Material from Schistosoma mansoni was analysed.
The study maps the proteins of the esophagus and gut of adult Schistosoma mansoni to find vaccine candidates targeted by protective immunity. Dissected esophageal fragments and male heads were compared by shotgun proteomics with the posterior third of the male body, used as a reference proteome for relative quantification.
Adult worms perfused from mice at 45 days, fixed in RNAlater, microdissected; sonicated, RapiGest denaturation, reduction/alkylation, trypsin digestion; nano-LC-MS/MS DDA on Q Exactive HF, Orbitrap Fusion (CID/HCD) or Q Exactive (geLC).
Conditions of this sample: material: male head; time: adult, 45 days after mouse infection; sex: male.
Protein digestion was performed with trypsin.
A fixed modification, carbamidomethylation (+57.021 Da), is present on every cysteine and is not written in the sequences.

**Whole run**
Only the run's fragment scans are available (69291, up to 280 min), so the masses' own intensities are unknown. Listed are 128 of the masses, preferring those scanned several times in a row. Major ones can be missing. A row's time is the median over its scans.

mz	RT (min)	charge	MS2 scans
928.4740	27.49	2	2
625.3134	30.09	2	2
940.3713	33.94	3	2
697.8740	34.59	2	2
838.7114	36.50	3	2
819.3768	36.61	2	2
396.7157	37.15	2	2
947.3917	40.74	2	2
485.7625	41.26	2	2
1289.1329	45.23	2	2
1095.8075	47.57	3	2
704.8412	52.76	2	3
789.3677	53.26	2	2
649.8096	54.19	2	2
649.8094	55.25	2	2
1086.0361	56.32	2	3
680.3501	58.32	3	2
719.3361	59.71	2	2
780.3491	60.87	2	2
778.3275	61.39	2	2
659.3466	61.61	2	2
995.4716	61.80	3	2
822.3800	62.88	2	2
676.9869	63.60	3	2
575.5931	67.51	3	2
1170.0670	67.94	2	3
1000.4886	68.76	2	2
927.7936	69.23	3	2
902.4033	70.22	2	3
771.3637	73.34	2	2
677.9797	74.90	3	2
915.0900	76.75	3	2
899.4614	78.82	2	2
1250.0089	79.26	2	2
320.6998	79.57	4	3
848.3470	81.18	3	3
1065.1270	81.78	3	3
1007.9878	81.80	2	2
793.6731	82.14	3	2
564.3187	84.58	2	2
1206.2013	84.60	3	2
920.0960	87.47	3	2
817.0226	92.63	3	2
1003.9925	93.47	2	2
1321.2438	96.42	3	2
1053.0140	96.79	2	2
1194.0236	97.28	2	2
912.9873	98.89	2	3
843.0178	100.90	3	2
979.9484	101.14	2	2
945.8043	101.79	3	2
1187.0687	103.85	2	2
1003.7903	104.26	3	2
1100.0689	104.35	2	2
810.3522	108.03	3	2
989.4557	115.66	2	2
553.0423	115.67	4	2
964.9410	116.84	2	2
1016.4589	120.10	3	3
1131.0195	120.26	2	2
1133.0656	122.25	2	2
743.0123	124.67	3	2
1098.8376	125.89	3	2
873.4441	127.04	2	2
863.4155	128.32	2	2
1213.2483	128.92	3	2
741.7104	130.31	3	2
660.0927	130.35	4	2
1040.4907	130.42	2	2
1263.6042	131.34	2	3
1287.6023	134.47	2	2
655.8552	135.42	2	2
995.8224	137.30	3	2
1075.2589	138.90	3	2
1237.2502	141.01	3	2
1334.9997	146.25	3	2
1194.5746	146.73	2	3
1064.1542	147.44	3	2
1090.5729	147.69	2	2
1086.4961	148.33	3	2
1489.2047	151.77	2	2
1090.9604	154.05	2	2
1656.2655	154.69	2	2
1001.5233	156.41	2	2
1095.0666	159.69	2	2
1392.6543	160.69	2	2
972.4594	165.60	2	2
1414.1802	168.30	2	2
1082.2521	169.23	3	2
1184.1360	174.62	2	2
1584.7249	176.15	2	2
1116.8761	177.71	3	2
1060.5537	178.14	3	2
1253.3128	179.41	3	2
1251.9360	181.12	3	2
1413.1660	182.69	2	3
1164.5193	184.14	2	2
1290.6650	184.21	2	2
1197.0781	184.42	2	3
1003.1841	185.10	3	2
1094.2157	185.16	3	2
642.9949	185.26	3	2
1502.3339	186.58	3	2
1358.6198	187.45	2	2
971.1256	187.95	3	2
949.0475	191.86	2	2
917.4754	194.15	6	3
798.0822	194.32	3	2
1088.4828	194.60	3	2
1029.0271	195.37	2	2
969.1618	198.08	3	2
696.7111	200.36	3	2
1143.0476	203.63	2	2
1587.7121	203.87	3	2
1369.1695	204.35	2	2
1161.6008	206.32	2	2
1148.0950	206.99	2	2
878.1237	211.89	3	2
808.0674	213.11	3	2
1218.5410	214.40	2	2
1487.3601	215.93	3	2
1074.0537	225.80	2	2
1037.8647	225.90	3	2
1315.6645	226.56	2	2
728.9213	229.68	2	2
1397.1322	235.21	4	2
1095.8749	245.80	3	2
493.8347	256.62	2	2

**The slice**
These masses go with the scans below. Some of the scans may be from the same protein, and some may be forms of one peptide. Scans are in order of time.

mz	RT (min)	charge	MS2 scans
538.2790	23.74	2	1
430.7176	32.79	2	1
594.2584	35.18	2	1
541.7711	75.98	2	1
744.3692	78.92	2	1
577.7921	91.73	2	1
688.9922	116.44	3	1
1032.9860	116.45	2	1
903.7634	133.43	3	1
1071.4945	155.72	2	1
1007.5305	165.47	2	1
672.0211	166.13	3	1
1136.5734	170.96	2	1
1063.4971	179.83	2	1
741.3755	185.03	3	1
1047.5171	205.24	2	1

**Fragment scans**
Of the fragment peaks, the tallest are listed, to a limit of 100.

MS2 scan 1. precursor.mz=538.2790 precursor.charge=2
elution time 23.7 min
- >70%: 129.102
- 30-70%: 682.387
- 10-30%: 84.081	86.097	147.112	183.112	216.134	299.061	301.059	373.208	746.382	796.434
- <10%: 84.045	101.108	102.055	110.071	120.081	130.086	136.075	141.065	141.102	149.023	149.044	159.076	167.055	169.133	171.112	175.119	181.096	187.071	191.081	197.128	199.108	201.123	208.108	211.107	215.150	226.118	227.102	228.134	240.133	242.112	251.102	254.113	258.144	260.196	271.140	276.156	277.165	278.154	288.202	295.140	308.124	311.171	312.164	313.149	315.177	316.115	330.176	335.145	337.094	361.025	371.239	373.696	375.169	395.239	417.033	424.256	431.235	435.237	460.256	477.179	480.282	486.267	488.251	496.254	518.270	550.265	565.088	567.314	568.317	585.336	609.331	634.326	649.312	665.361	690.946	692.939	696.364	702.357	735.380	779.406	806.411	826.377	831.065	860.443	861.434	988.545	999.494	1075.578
Sequences that fit:
  SKNPVDM[Oxidation]LR (prob. 0.99)
Protein: ATP synthase f chain, mitochondrial-related (G4LVE7)
Peaks accounted for: {"K-NH3 immonium": 84.081, "L/I immonium": 86.097, "K immonium": 101.108, "y1": 175.119, "b2-NH3": 199.108, "b2": 216.134, "y2": 288.202, "b3-H2O": 312.164, "b3-NH3": 313.149, "b3": 330.176, "y3-CH4SO": 371.239, "y6^2": 373.696, "y3": 435.237, "y4-CH4SO": 486.267, "y4": 550.265, "y5-CH4SO": 585.336, "y6-CH4SO": 682.387, "y6": 746.382, "y7-CH4SO": 796.434}

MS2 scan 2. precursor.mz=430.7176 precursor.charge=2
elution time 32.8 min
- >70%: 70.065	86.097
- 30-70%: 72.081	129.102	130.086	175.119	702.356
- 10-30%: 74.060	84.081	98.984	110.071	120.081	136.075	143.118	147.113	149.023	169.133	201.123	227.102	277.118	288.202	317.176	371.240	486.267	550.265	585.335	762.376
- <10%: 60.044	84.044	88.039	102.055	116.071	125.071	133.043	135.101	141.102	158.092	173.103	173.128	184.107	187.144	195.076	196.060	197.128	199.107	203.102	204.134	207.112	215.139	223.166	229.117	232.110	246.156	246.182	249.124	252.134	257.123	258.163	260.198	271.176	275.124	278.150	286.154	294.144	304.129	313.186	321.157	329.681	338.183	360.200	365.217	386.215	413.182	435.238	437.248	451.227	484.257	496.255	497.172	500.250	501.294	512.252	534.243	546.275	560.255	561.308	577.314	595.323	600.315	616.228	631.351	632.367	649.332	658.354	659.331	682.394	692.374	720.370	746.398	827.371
Against scan 1, this peptide measures about 215.12 Da lighter. Recurring here: that scan's y1, y2, y3 and y4.
Sequences that fit:
  NPVDM[Oxidation]LR (prob. 0.99)
Protein: ATP synthase f chain, mitochondrial-related (G4LVE7)
Peaks accounted for: {"P immonium": 70.065, "V immonium": 72.081, "L/I immonium": 86.097, "D immonium": 88.039, "y1-NH3": 158.092, "y1": 175.119, "a2": 184.107, "b2-NH3": 195.076, "y2-NH3": 271.176, "y2": 288.202, "b3-NH3": 294.144, "y3-CH4SO": 371.240, "y3": 435.238, "y4-CH4SO": 486.267, "y4": 550.265, "y5-CH4SO": 585.335, "y5": 649.332}

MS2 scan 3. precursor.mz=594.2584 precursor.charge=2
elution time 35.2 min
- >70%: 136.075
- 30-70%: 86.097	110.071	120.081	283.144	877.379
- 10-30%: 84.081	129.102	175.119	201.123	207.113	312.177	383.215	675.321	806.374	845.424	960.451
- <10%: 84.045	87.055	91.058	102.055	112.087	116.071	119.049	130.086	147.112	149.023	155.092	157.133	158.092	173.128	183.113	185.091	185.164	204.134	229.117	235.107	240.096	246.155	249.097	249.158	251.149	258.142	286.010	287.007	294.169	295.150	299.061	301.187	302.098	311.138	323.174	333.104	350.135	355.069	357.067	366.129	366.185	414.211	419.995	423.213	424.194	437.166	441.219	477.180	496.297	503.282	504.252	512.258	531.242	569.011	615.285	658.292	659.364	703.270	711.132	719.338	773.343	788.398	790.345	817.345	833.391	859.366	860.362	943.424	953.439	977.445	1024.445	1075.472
Sequences that fit:
  YFSDYAEHR (prob. 0.99)
Protein: ATP synthase f chain, mitochondrial-related (G4LVE7)
Peaks accounted for: {"E-H2O immonium": 84.045, "E immonium": 102.055, "H immonium": 110.071, "R-NH3 immonium": 112.087, "F immonium": 120.081, "Y immonium": 136.075, "y1-NH3": 158.092, "y1": 175.119, "a2": 283.144, "y2-H2O": 294.169, "y2-NH3": 295.150, "b2": 311.138, "y2": 312.177, "int. FSD": 350.135, "int. SDY": 366.129, "y3-H2O": 423.213, "y3-NH3": 424.194, "int. SDYA": 437.166, "y3": 441.219, "y4": 512.258, "y5-NH3": 658.292, "y5": 675.321, "y6": 790.345, "y7-H2O": 859.366, "y7": 877.379, "y8": 1024.445}
Likely also present: SFFSSQSNQR (2+), giving b2 235.107, y4 504.252, y6 719.338, y7 806.374, y8 953.439

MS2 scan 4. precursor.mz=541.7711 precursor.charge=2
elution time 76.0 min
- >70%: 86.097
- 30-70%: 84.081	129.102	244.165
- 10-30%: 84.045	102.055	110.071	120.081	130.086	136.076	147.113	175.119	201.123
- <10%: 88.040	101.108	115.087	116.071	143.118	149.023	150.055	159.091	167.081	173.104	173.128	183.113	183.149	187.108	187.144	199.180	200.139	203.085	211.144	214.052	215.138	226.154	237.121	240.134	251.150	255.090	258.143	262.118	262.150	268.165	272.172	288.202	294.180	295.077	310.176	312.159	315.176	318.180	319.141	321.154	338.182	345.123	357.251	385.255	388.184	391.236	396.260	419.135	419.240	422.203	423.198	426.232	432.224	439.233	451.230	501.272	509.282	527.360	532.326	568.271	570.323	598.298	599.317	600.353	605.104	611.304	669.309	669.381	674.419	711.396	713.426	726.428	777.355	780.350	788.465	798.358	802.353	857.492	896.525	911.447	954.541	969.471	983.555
Sequences that fit:
  M[Oxidation]M[Oxidation]NFGLLPK (prob. 0.99)
Protein: ATP synthase f chain, mitochondrial-related (G4LVE7)
Peaks accounted for: {"K-NH3 immonium": 84.081, "L/I immonium": 86.097, "K immonium": 101.108, "F immonium": 120.081, "y1-H2O": 129.102, "y1-NH3": 130.086, "y1": 147.113, "y2-H2O": 226.154, "y2": 244.165, "b2": 295.077, "int. FGL": 318.180, "int. NFG": 319.141, "b3-CH4SO": 345.123, "y3": 357.251, "int. NFGL": 432.224, "y6": 674.419, "y7": 788.465}
Likely also present: SDKGPILLETETYR (3+), giving y1 175.119, y2 338.182, b4 388.184, y4 568.271, y6 798.358, y7 911.447

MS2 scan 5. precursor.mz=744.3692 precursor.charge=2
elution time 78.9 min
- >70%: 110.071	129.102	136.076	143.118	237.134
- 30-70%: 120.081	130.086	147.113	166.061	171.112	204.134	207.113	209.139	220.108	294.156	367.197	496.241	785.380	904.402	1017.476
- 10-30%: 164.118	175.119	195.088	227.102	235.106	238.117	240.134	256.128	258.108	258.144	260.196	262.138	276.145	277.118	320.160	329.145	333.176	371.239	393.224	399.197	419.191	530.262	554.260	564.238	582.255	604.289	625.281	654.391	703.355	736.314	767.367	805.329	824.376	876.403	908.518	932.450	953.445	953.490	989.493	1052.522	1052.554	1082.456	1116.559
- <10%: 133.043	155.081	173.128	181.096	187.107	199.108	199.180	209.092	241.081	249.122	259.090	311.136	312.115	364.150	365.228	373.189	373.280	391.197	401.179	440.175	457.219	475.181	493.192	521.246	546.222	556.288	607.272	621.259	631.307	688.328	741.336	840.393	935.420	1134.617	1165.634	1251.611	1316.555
Sequences that fit:
  VHGVYFPGTYYGK (prob. 0.99)
Protein: ATP synthase f chain, mitochondrial-related (G4LVE7)
Peaks accounted for: {"H immonium": 110.071, "F immonium": 120.081, "y1-H2O": 129.102, "y1-NH3": 130.086, "Y immonium": 136.076, "y1": 147.113, "y2-NH3": 187.107, "y2": 204.134, "a2": 209.139, "b2": 237.134, "int. PGT-H2O": 238.117, "int. PGT": 256.128, "b3-H2O": 276.145, "b3": 294.156, "int. GVY": 320.160, "a4": 365.228, "y3": 367.197, "b4": 393.224, "int. PGTY": 419.191, "int. HGVY": 457.219, "y4": 530.262, "b5": 556.288, "int. PGTYY": 582.255, "y5": 631.307, "y6": 688.328, "b6": 703.355, "y7-H2O": 767.367, "y7": 785.380, "y8": 932.450, "y11": 1251.611}
Likely also present: AVSFEEAQEYADK (2+), giving b2 171.112, b3 258.144, y2 262.138, y3 333.176, y4 496.241, y5 625.281, y7 824.376, y9 1082.456, y11 1316.555

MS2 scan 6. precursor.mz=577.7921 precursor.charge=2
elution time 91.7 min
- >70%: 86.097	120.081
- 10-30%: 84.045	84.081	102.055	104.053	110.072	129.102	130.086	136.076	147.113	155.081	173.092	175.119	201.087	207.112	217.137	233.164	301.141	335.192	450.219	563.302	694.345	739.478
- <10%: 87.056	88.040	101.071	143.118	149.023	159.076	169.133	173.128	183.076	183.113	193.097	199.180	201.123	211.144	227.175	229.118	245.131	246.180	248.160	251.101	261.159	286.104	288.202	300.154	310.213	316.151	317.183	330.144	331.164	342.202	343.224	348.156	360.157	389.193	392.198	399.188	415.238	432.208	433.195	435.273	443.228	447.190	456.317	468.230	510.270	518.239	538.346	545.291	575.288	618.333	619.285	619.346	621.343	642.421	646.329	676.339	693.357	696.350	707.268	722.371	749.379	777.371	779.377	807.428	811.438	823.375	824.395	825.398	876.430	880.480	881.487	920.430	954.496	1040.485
Sequences that fit:
  EAFLMIDSTK (prob. 0.99)
Protein: Myosin regulatory light chain ef-hand protein (A0A5K4FCT1)
Peaks accounted for: {"E-H2O immonium": 84.045, "K-NH3 immonium": 84.081, "L/I immonium": 86.097, "D immonium": 88.040, "a1": 102.055, "M immonium": 104.053, "F immonium": 120.081, "y1-H2O": 129.102, "y1-NH3": 130.086, "y1": 147.113, "a2": 173.092, "b2-H2O": 183.076, "b2": 201.087, "int. ID-CO": 201.123, "int. LM-CO": 217.137, "int. ID": 229.118, "int. FL-CO": 233.164, "int. LM": 245.131, "y2": 248.160, "int. FL": 261.159, "int. IDS": 316.151, "y3-H2O": 317.183, "b3-H2O": 330.144, "y3": 335.192, "b3": 348.156, "int. MID": 360.157, "int. FLM": 392.198, "y4-H2O": 432.208, "y4-NH3": 433.195, "b4-H2O": 443.228, "int. MIDS": 447.190, "y4": 450.219, "y5-H2O": 545.291, "y5": 563.302, "y6-H2O": 676.339, "y6": 694.345, "y7": 807.428, "y8": 954.496}

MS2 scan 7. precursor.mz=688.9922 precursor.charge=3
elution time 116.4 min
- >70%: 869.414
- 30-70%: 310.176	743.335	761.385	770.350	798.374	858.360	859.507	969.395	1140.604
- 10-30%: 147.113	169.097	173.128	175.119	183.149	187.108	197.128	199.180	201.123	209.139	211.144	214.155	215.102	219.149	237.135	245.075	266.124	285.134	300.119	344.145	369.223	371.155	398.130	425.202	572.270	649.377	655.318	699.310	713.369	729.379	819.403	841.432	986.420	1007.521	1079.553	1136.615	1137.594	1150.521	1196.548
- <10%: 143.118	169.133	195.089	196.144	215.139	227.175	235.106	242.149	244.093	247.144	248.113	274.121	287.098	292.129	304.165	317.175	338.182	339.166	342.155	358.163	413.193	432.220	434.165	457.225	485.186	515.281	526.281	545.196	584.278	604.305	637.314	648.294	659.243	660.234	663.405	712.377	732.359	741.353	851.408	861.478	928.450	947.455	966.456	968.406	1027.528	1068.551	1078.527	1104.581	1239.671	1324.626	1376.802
Sequences that fit:
  VDELFHGAPIQDGNFDYK (prob. 0.99)
Protein: Myosin regulatory light chain ef-hand protein (A0A5K4FCT1)
Peaks accounted for: {"y1": 147.113, "a2": 187.108, "b2": 215.102, "int. HGA": 266.124, "int. DGN": 287.098, "y2": 310.176, "int. FHG": 342.155, "b3": 344.145, "int. DEL": 358.163, "int. FHGA": 413.193, "y3": 425.202, "int. DGNF": 434.165, "b4": 457.225, "y4": 572.270, "b6": 741.353, "y6": 743.335, "b7": 798.374, "b8-H2O": 851.408, "y7": 858.360, "b8": 869.414, "y8-H2O": 968.406, "y8-NH3": 969.395, "y8": 986.420, "b10": 1079.553, "y10": 1196.548, "y12": 1324.626}

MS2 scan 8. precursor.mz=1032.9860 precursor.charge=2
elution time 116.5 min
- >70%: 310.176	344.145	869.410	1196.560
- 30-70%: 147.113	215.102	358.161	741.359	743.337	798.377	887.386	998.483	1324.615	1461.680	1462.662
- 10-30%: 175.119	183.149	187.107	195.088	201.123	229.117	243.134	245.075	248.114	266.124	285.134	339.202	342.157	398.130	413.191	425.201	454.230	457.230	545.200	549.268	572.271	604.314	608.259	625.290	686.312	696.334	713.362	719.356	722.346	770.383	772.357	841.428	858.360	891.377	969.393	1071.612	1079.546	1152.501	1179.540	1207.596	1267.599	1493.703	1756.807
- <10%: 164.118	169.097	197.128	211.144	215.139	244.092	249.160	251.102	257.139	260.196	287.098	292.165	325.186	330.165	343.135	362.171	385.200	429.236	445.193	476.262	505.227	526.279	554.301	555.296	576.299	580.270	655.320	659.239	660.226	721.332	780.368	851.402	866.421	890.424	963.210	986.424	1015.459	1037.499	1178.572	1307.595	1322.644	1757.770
Same neutral mass as scan 7, in a different charge state and at about the same time. Recurring here: scan 7's y2, y3, y4, y6, y7, y8, y10 and y12.
Sequences that fit:
  VDELFHGAPIQDGNFDYK (prob. 0.99)
Protein: Myosin regulatory light chain ef-hand protein (A0A5K4FCT1)
Peaks accounted for: {"y1": 147.113, "int. AP": 169.097, "int. PI-CO": 183.149, "a2": 187.107, "int. HG": 195.088, "int. PI": 211.144, "b2": 215.102, "int. EL-CO": 215.139, "int. EL": 243.134, "int. QD": 244.092, "int. DE": 245.075, "int. FH-CO": 257.139, "int. HGA": 266.124, "int. FH": 285.134, "int. DGN": 287.098, "y2-H2O": 292.165, "y2": 310.176, "int. PIQ": 339.202, "int. FHG": 342.157, "b3": 344.145, "int. DEL": 358.161, "int. FHGA": 413.191, "y3": 425.201, "a4": 429.236, "int. PIQD": 454.230, "b4": 457.230, "int. DELF": 505.227, "y4": 572.271, "b11^2": 604.314, "y11-H2O^2": 625.290, "y5": 686.312, "a6": 713.362, "y13-H2O^2": 722.346, "b6": 741.359, "y6": 743.337, "a7": 770.383, "b7-H2O": 780.368, "b7": 798.377, "b8-H2O": 851.402, "y7": 858.360, "b8": 869.410, "y8-NH3": 969.393, "y8": 986.424, "b10": 1079.546, "y10-NH3": 1179.540, "y10": 1196.560, "b11": 1207.596, "y11": 1267.599, "y12-NH3": 1307.595, "b12": 1322.644, "y12": 1324.615, "y13": 1461.680, "b14": 1493.703}

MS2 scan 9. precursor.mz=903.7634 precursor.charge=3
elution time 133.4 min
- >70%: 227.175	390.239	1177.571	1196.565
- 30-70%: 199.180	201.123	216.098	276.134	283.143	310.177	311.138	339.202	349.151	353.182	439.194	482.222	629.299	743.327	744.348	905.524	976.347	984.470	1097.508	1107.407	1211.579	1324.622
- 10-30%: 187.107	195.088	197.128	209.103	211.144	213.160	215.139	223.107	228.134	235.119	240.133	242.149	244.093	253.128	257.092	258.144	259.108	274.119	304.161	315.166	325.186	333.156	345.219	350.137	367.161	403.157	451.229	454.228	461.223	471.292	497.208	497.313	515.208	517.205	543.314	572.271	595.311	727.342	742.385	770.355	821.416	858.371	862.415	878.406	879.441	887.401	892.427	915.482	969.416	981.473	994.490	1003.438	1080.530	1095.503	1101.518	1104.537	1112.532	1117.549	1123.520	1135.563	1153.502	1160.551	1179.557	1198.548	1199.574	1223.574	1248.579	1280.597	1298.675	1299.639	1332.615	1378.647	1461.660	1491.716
Relative to scan 8, this peptide measures about 644.31 Da heavier. Shared peaks include that scan's y2, y4, y6, y7, y10, y12 and y13. Moved by the same mass: that scan's b4 to 1101.518 (b9 here).
Sequences that fit:
  WSNEKVDELFHGAPIQDGNFDYK (prob. 0.90)
Protein: Myosin regulatory light chain ef-hand protein (A0A5K4FCT1)
Peaks accounted for: {"b2": 274.119, "y2": 310.177, "b4": 517.205, "y4": 572.271, "b6-NH3": 727.342, "y6": 743.327, "y7": 858.371, "b15^2": 862.415, "b9": 1101.518, "y10": 1196.565, "b10": 1248.579, "y12": 1324.622, "y13": 1461.660}

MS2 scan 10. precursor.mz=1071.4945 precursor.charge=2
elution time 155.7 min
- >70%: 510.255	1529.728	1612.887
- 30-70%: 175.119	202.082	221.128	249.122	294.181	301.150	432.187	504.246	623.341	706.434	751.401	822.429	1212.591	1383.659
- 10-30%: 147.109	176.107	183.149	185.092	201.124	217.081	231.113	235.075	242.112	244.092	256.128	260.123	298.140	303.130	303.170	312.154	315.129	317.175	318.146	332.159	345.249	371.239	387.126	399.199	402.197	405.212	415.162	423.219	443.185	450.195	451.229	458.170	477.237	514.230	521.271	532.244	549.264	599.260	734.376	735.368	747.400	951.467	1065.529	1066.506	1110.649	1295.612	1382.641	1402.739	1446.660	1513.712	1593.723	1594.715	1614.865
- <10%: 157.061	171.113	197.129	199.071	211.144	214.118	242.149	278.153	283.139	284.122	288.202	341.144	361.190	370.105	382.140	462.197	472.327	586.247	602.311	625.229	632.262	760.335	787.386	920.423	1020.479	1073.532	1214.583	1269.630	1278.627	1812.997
Sequences that fit:
  FTSNVFSM[Oxidation]FNEAQISEFK (prob. 0.99)
Protein: Myosin regulatory light chain ef-hand protein (A0A5K4FCT1)
Peaks accounted for: {"a2": 221.128, "b2-H2O": 231.113, "b2": 249.122, "int. SNV-H2O": 283.139, "y2": 294.181, "int. SNV": 301.150, "int. TSN": 303.130, "int. NEA": 315.129, "b3-H2O": 318.146, "int. NVF": 361.190, "int. FSM[Oxidation]": 382.140, "int. TSNV": 402.197, "y3-H2O": 405.212, "y3": 423.219, "b4-H2O": 432.187, "int. NEAQ": 443.185, "b4": 450.195, "int. FNEA": 462.197, "int. ISEF": 477.237, "y4": 510.255, "a5": 521.271, "b5-NH3": 532.244, "b5": 549.264, "y5": 623.341, "y6-NH3": 734.376, "y6": 751.401, "y7": 822.429, "y8": 951.467, "y9": 1065.529, "y10": 1212.591, "y12": 1446.660, "y13-CH4SO": 1529.728, "y13": 1593.723, "y13 isotope": 1594.715}

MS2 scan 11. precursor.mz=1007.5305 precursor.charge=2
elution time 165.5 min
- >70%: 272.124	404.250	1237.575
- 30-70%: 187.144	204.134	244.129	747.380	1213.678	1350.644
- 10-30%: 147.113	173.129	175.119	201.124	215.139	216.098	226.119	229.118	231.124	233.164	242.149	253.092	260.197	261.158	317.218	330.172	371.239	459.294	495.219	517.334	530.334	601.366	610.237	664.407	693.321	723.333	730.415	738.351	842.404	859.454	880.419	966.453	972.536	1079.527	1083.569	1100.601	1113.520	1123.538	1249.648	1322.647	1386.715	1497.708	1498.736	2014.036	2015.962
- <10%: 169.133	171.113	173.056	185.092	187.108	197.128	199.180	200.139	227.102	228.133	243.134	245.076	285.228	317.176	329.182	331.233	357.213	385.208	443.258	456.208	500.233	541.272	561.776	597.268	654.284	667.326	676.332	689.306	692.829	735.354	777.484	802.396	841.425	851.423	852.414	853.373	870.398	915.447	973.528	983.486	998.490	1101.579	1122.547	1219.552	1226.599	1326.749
Sequences that fit:
  DGVIDKHDLEDIFISLGK (prob. 0.99)
Protein: Myosin regulatory light chain ef-hand protein (A0A5K4FCT1)
Peaks accounted for: {"y1": 147.113, "int. LG": 171.113, "b2": 173.056, "int. IS-CO": 173.129, "y2-NH3": 187.108, "int. IS": 201.124, "y2": 204.134, "int. LE-CO": 215.139, "int. ID": 229.118, "int. IF-CO": 233.164, "int. LE": 243.134, "a3": 244.129, "int. ED": 245.076, "int. HD": 253.092, "int. IF": 261.158, "b3": 272.124, "y3": 317.218, "a4": 357.213, "b4": 385.208, "y4": 404.250, "int. HDLE": 495.219, "b5": 500.233, "y5": 517.334, "b10^2": 561.776, "y6": 664.407, "b12-NH3^2": 667.326, "b7-H2O": 747.380, "y7": 777.484, "b8": 880.419, "b10": 1122.547, "b11-H2O": 1219.552, "b11": 1237.575, "y11": 1249.648, "b12": 1350.644, "y12": 1386.715, "b13": 1497.708, "prec": 2014.036}

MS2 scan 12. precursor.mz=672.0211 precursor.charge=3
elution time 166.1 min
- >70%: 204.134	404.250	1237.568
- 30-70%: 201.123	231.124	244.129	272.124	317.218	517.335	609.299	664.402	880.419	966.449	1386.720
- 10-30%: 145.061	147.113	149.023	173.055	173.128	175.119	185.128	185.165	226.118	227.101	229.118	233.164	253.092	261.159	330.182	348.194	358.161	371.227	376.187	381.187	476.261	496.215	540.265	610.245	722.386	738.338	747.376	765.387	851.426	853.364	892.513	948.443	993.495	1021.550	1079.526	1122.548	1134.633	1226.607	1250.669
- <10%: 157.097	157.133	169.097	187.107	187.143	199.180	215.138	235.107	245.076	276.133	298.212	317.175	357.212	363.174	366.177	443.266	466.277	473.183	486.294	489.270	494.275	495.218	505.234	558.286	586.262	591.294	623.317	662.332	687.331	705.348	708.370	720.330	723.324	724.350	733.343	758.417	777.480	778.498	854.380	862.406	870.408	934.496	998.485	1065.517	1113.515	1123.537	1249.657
The same neutral mass as scan 11, in a different charge state. Shared peaks include scan 11's y2, y3, y4, y5, y6, y7, y11 and y12.
Sequences that fit:
  DGVIDKHDLEDIFISLGK (prob. 0.99)
Protein: Myosin regulatory light chain ef-hand protein (A0A5K4FCT1)
Peaks accounted for: {"a2": 145.061, "y1": 147.113, "int. GV": 157.097, "b2": 173.055, "int. IS-CO": 173.128, "y2-NH3": 187.107, "int. IS": 201.123, "y2": 204.134, "int. ID": 229.118, "int. IF-CO": 233.164, "a3": 244.129, "int. ED": 245.076, "int. HD": 253.092, "int. IF": 261.159, "b3": 272.124, "y3": 317.218, "int. FIS-H2O": 330.182, "int. FIS": 348.194, "int. IDK": 357.212, "int. DLE": 358.161, "int. HDL": 366.177, "int. ISLG": 371.227, "int. DIF": 376.187, "int. DKH": 381.187, "y4": 404.250, "int. DIFI": 489.270, "int. IDKH": 494.275, "int. HDLE": 495.218, "int. DKHD": 496.215, "y5": 517.335, "y6": 664.402, "b7-H2O": 747.376, "b7": 765.387, "y7": 777.480, "b8-H2O": 862.406, "b8": 880.419, "y8": 892.513, "b9": 993.495, "y9": 1021.550, "b10": 1122.548, "y10": 1134.633, "b11": 1237.568, "y11": 1249.657, "y11 isotope": 1250.669, "y12": 1386.720}

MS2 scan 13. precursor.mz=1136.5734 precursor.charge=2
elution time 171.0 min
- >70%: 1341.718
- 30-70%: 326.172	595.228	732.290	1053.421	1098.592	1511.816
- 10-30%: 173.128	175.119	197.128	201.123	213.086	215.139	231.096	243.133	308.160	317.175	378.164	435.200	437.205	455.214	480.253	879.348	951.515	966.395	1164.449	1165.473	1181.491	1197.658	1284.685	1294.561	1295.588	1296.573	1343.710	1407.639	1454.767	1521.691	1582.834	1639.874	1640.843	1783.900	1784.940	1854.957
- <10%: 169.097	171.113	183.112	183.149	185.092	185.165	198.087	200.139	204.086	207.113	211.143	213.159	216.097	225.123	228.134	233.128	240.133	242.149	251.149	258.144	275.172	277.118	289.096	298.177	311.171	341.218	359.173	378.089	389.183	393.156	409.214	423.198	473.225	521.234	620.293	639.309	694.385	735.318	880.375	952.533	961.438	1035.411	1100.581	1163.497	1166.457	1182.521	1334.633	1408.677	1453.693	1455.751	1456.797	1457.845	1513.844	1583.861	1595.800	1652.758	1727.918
Sequences that fit:
  TVGCAGSGAGIGSVFGSLTLAYAR (prob. 0.99)
Protein: ATPase protein 9 (A0A3Q0KBF1)
Peaks accounted for: {"a2": 173.128, "y1": 175.119, "b2-H2O": 183.112, "int. AGS-H2O": 198.087, "b2": 201.123, "int. AGS": 216.097, "int. GIG": 228.134, "b3-H2O": 240.133, "int. AGI": 242.149, "b3": 258.144, "int. GCA": 289.096, "y3": 409.214, "y4": 480.253, "y6": 694.385, "y9": 951.515, "y10": 1098.592, "y11": 1197.658, "y12": 1284.685, "y13": 1341.718, "y15": 1511.816, "y16": 1582.834, "y17": 1639.874, "y19": 1783.900, "y20": 1854.957}

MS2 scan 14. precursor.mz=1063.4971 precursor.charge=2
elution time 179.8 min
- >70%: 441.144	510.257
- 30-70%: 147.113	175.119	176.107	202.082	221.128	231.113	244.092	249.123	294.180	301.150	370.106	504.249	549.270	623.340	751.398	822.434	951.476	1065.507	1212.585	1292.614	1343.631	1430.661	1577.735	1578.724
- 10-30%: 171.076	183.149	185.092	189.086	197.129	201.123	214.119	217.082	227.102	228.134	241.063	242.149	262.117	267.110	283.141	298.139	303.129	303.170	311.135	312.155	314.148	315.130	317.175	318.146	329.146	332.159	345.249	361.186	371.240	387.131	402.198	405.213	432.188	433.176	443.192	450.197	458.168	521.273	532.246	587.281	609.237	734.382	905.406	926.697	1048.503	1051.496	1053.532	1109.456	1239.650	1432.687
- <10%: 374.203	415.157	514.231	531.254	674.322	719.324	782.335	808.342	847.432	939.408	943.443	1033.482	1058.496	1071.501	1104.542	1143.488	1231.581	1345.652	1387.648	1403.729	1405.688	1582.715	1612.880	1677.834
Against scan 10, this peptide measures about 15.99 Da lighter. Recurring here: that scan's b5, y2, y4, y5, y6, y7, y8 and y10. Shifted by that mass: that scan's y12 to 1430.661, y13 to 1577.735.
Sequences that fit:
  FTSNVFSMFNEAQISEFK (prob. 0.99)
Protein: Myosin regulatory light chain ef-hand protein (A0A5K4FCT1)
Peaks accounted for: {"y1": 147.113, "int. TS-H2O": 171.076, "int. TS": 189.086, "int. IS": 201.123, "int. SN": 202.082, "int. NV": 214.119, "int. SE": 217.082, "a2": 221.128, "b2-H2O": 231.113, "int. QI": 242.149, "int. NE": 244.092, "b2": 249.123, "int. FN": 262.117, "int. SNV-H2O": 283.141, "y2": 294.180, "int. SNV": 301.150, "int. TSN": 303.129, "int. EAQ-H2O": 311.135, "int. NEA": 315.130, "b3-H2O": 318.146, "int. EAQ": 329.146, "int. NVF": 361.186, "int. TSNV": 402.198, "y3-H2O": 405.213, "b4-H2O": 432.188, "b4-NH3": 433.176, "b4": 450.197, "y4": 510.257, "a5": 521.273, "b5-H2O": 531.254, "b5-NH3": 532.246, "b5": 549.270, "y5": 623.340, "y6": 751.398, "y7": 822.434, "y8": 951.476, "y9-NH3": 1048.503, "y10": 1212.585, "y11": 1343.631, "y12": 1430.661, "y13": 1577.735}

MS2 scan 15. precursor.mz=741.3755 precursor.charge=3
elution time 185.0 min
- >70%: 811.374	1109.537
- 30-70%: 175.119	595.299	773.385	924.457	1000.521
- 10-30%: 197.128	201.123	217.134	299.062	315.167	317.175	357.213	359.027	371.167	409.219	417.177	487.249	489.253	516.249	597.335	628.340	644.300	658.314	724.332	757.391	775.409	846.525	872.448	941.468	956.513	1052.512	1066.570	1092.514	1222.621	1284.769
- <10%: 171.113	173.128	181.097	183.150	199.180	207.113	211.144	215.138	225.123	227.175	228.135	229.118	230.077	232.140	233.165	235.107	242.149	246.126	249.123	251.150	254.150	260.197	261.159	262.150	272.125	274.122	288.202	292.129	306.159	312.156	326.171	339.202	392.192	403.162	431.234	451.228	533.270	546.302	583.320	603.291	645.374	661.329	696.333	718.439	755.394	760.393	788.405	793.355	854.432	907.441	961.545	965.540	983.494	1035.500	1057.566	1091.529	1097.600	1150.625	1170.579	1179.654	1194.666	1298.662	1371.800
Sequences that fit:
  KDIPFGDVQLGQLSEWFSR (prob. 0.99)
Protein: ATP synthase f chain, mitochondrial-related (G4LVE7)
Peaks accounted for: {"int. LG": 171.113, "int. LS-CO": 173.128, "y1": 175.119, "int. IP-CO": 183.150, "int. LS": 201.123, "int. FS-CO": 207.113, "int. IP": 211.144, "int. VQ": 228.135, "int. DI": 229.118, "int. FS": 235.107, "int. QL": 242.149, "y2": 262.150, "int. GDV": 272.125, "int. DIP": 326.171, "b3-H2O": 339.202, "b3": 357.213, "y3-NH3": 392.192, "int. SEW": 403.162, "y3": 409.219, "int. PFGD": 417.177, "int. LSEW": 516.249, "b5-H2O": 583.320, "y4": 595.299, "int. PFGDVQ": 644.300, "y5": 724.332, "b7": 773.385, "y6-H2O": 793.355, "y6": 811.374, "b8-H2O": 854.432, "b8": 872.448, "y7-NH3": 907.441, "y7": 924.457, "b9-NH3": 983.494, "y8-NH3": 1035.500, "y8": 1052.512, "y9-H2O": 1091.529, "y9-NH3": 1092.514, "y9": 1109.537, "y10": 1222.621, "b12": 1298.662}

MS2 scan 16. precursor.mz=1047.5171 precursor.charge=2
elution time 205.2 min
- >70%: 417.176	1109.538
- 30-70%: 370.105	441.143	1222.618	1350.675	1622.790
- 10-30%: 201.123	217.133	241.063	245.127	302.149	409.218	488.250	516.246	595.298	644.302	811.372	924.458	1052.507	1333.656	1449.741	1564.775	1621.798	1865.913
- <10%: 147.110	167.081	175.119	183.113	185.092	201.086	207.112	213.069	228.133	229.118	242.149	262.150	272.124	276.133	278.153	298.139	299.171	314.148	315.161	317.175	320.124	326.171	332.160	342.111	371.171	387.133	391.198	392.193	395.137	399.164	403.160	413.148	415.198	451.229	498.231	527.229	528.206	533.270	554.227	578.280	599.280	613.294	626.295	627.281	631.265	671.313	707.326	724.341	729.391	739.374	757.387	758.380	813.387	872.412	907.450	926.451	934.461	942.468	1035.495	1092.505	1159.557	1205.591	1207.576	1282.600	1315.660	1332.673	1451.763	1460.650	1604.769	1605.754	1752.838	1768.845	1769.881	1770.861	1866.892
Relative to scan 15, this peptide measures about 128.09 Da lighter. Recurring here: scan 15's y3, y4, y5, y6, y7, y8, y9 and y10.
Sequences that fit:
  DIPFGDVQLGQLSEWFSR (prob. 0.99)
Protein: ATP synthase f chain, mitochondrial-related (G4LVE7)
Peaks accounted for: {"y1": 175.119, "a2": 201.123, "int. PF-CO": 217.133, "int. VQ": 228.133, "b2": 229.118, "int. QL": 242.149, "int. PF": 245.127, "y2": 262.150, "int. GDV": 272.124, "int. QLG": 299.171, "int. PFG": 302.149, "int. FGD": 320.124, "b3": 326.171, "y3-NH3": 392.193, "int. SEW": 403.160, "y3": 409.218, "int. PFGD": 417.176, "int. LSEW": 516.246, "y4": 595.298, "b6-H2O": 627.281, "int. PFGDVQ": 644.302, "y5": 724.341, "y6": 811.372, "b8": 872.412, "y7": 924.458, "y8-NH3": 1035.495, "y8": 1052.507, "y9-NH3": 1092.505, "y9": 1109.538, "y10-NH3": 1205.591, "y10": 1222.618, "y11-H2O": 1332.673, "y11-NH3": 1333.656, "y11": 1350.675, "y12": 1449.741, "y13": 1564.775, "y14-NH3": 1604.769, "y14": 1621.798, "y14 isotope": 1622.790, "y15": 1768.845, "y16": 1865.913}

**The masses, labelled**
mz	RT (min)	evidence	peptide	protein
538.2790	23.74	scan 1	SKNPVDM[Oxidation]LR	ATP synthase f chain, mitochondrial-related (G4LVE7)
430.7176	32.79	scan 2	NPVDM[Oxidation]LR	ATP synthase f chain, mitochondrial-related (G4LVE7)
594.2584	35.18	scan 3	YFSDYAEHR	ATP synthase f chain, mitochondrial-related (G4LVE7)
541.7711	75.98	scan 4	M[Oxidation]M[Oxidation]NFGLLPK	ATP synthase f chain, mitochondrial-related (G4LVE7)
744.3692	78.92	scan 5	VHGVYFPGTYYGK	ATP synthase f chain, mitochondrial-related (G4LVE7)
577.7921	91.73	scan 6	EAFLMIDSTK	Myosin regulatory light chain ef-hand protein (A0A5K4FCT1)
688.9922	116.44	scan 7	VDELFHGAPIQDGNFDYK	Myosin regulatory light chain ef-hand protein (A0A5K4FCT1)
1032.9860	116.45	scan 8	VDELFHGAPIQDGNFDYK	Myosin regulatory light chain ef-hand protein (A0A5K4FCT1)
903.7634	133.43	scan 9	WSNEKVDELFHGAPIQDGNFDYK	Myosin regulatory light chain ef-hand protein (A0A5K4FCT1)
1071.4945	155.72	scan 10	FTSNVFSM[Oxidation]FNEAQISEFK	Myosin regulatory light chain ef-hand protein (A0A5K4FCT1)
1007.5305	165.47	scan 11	DGVIDKHDLEDIFISLGK	Myosin regulatory light chain ef-hand protein (A0A5K4FCT1)
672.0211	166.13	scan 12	DGVIDKHDLEDIFISLGK	Myosin regulatory light chain ef-hand protein (A0A5K4FCT1)
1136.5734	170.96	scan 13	TVGCAGSGAGIGSVFGSLTLAYAR	ATPase protein 9 (A0A3Q0KBF1)
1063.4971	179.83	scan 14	FTSNVFSMFNEAQISEFK	Myosin regulatory light chain ef-hand protein (A0A5K4FCT1)
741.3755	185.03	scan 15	KDIPFGDVQLGQLSEWFSR	ATP synthase f chain, mitochondrial-related (G4LVE7)
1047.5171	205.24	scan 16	DIPFGDVQLGQLSEWFSR	ATP synthase f chain, mitochondrial-related (G4LVE7)

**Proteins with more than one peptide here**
- Scans 1, 2, 3, 4, 5, 15 and 16: 7 peptides of ATP synthase f chain, mitochondrial-related (G4LVE7). These scans cover residues 1-9, 15-46, 48-56 and 92-100 of its 108 residues.
- Scans 6, 7, 8, 9, 10, 11, 12 and 14: 5 peptides of Myosin regulatory light chain ef-hand protein (A0A5K4FCT1). These scans cover residues 17-62 and 133-155 of its 175 residues.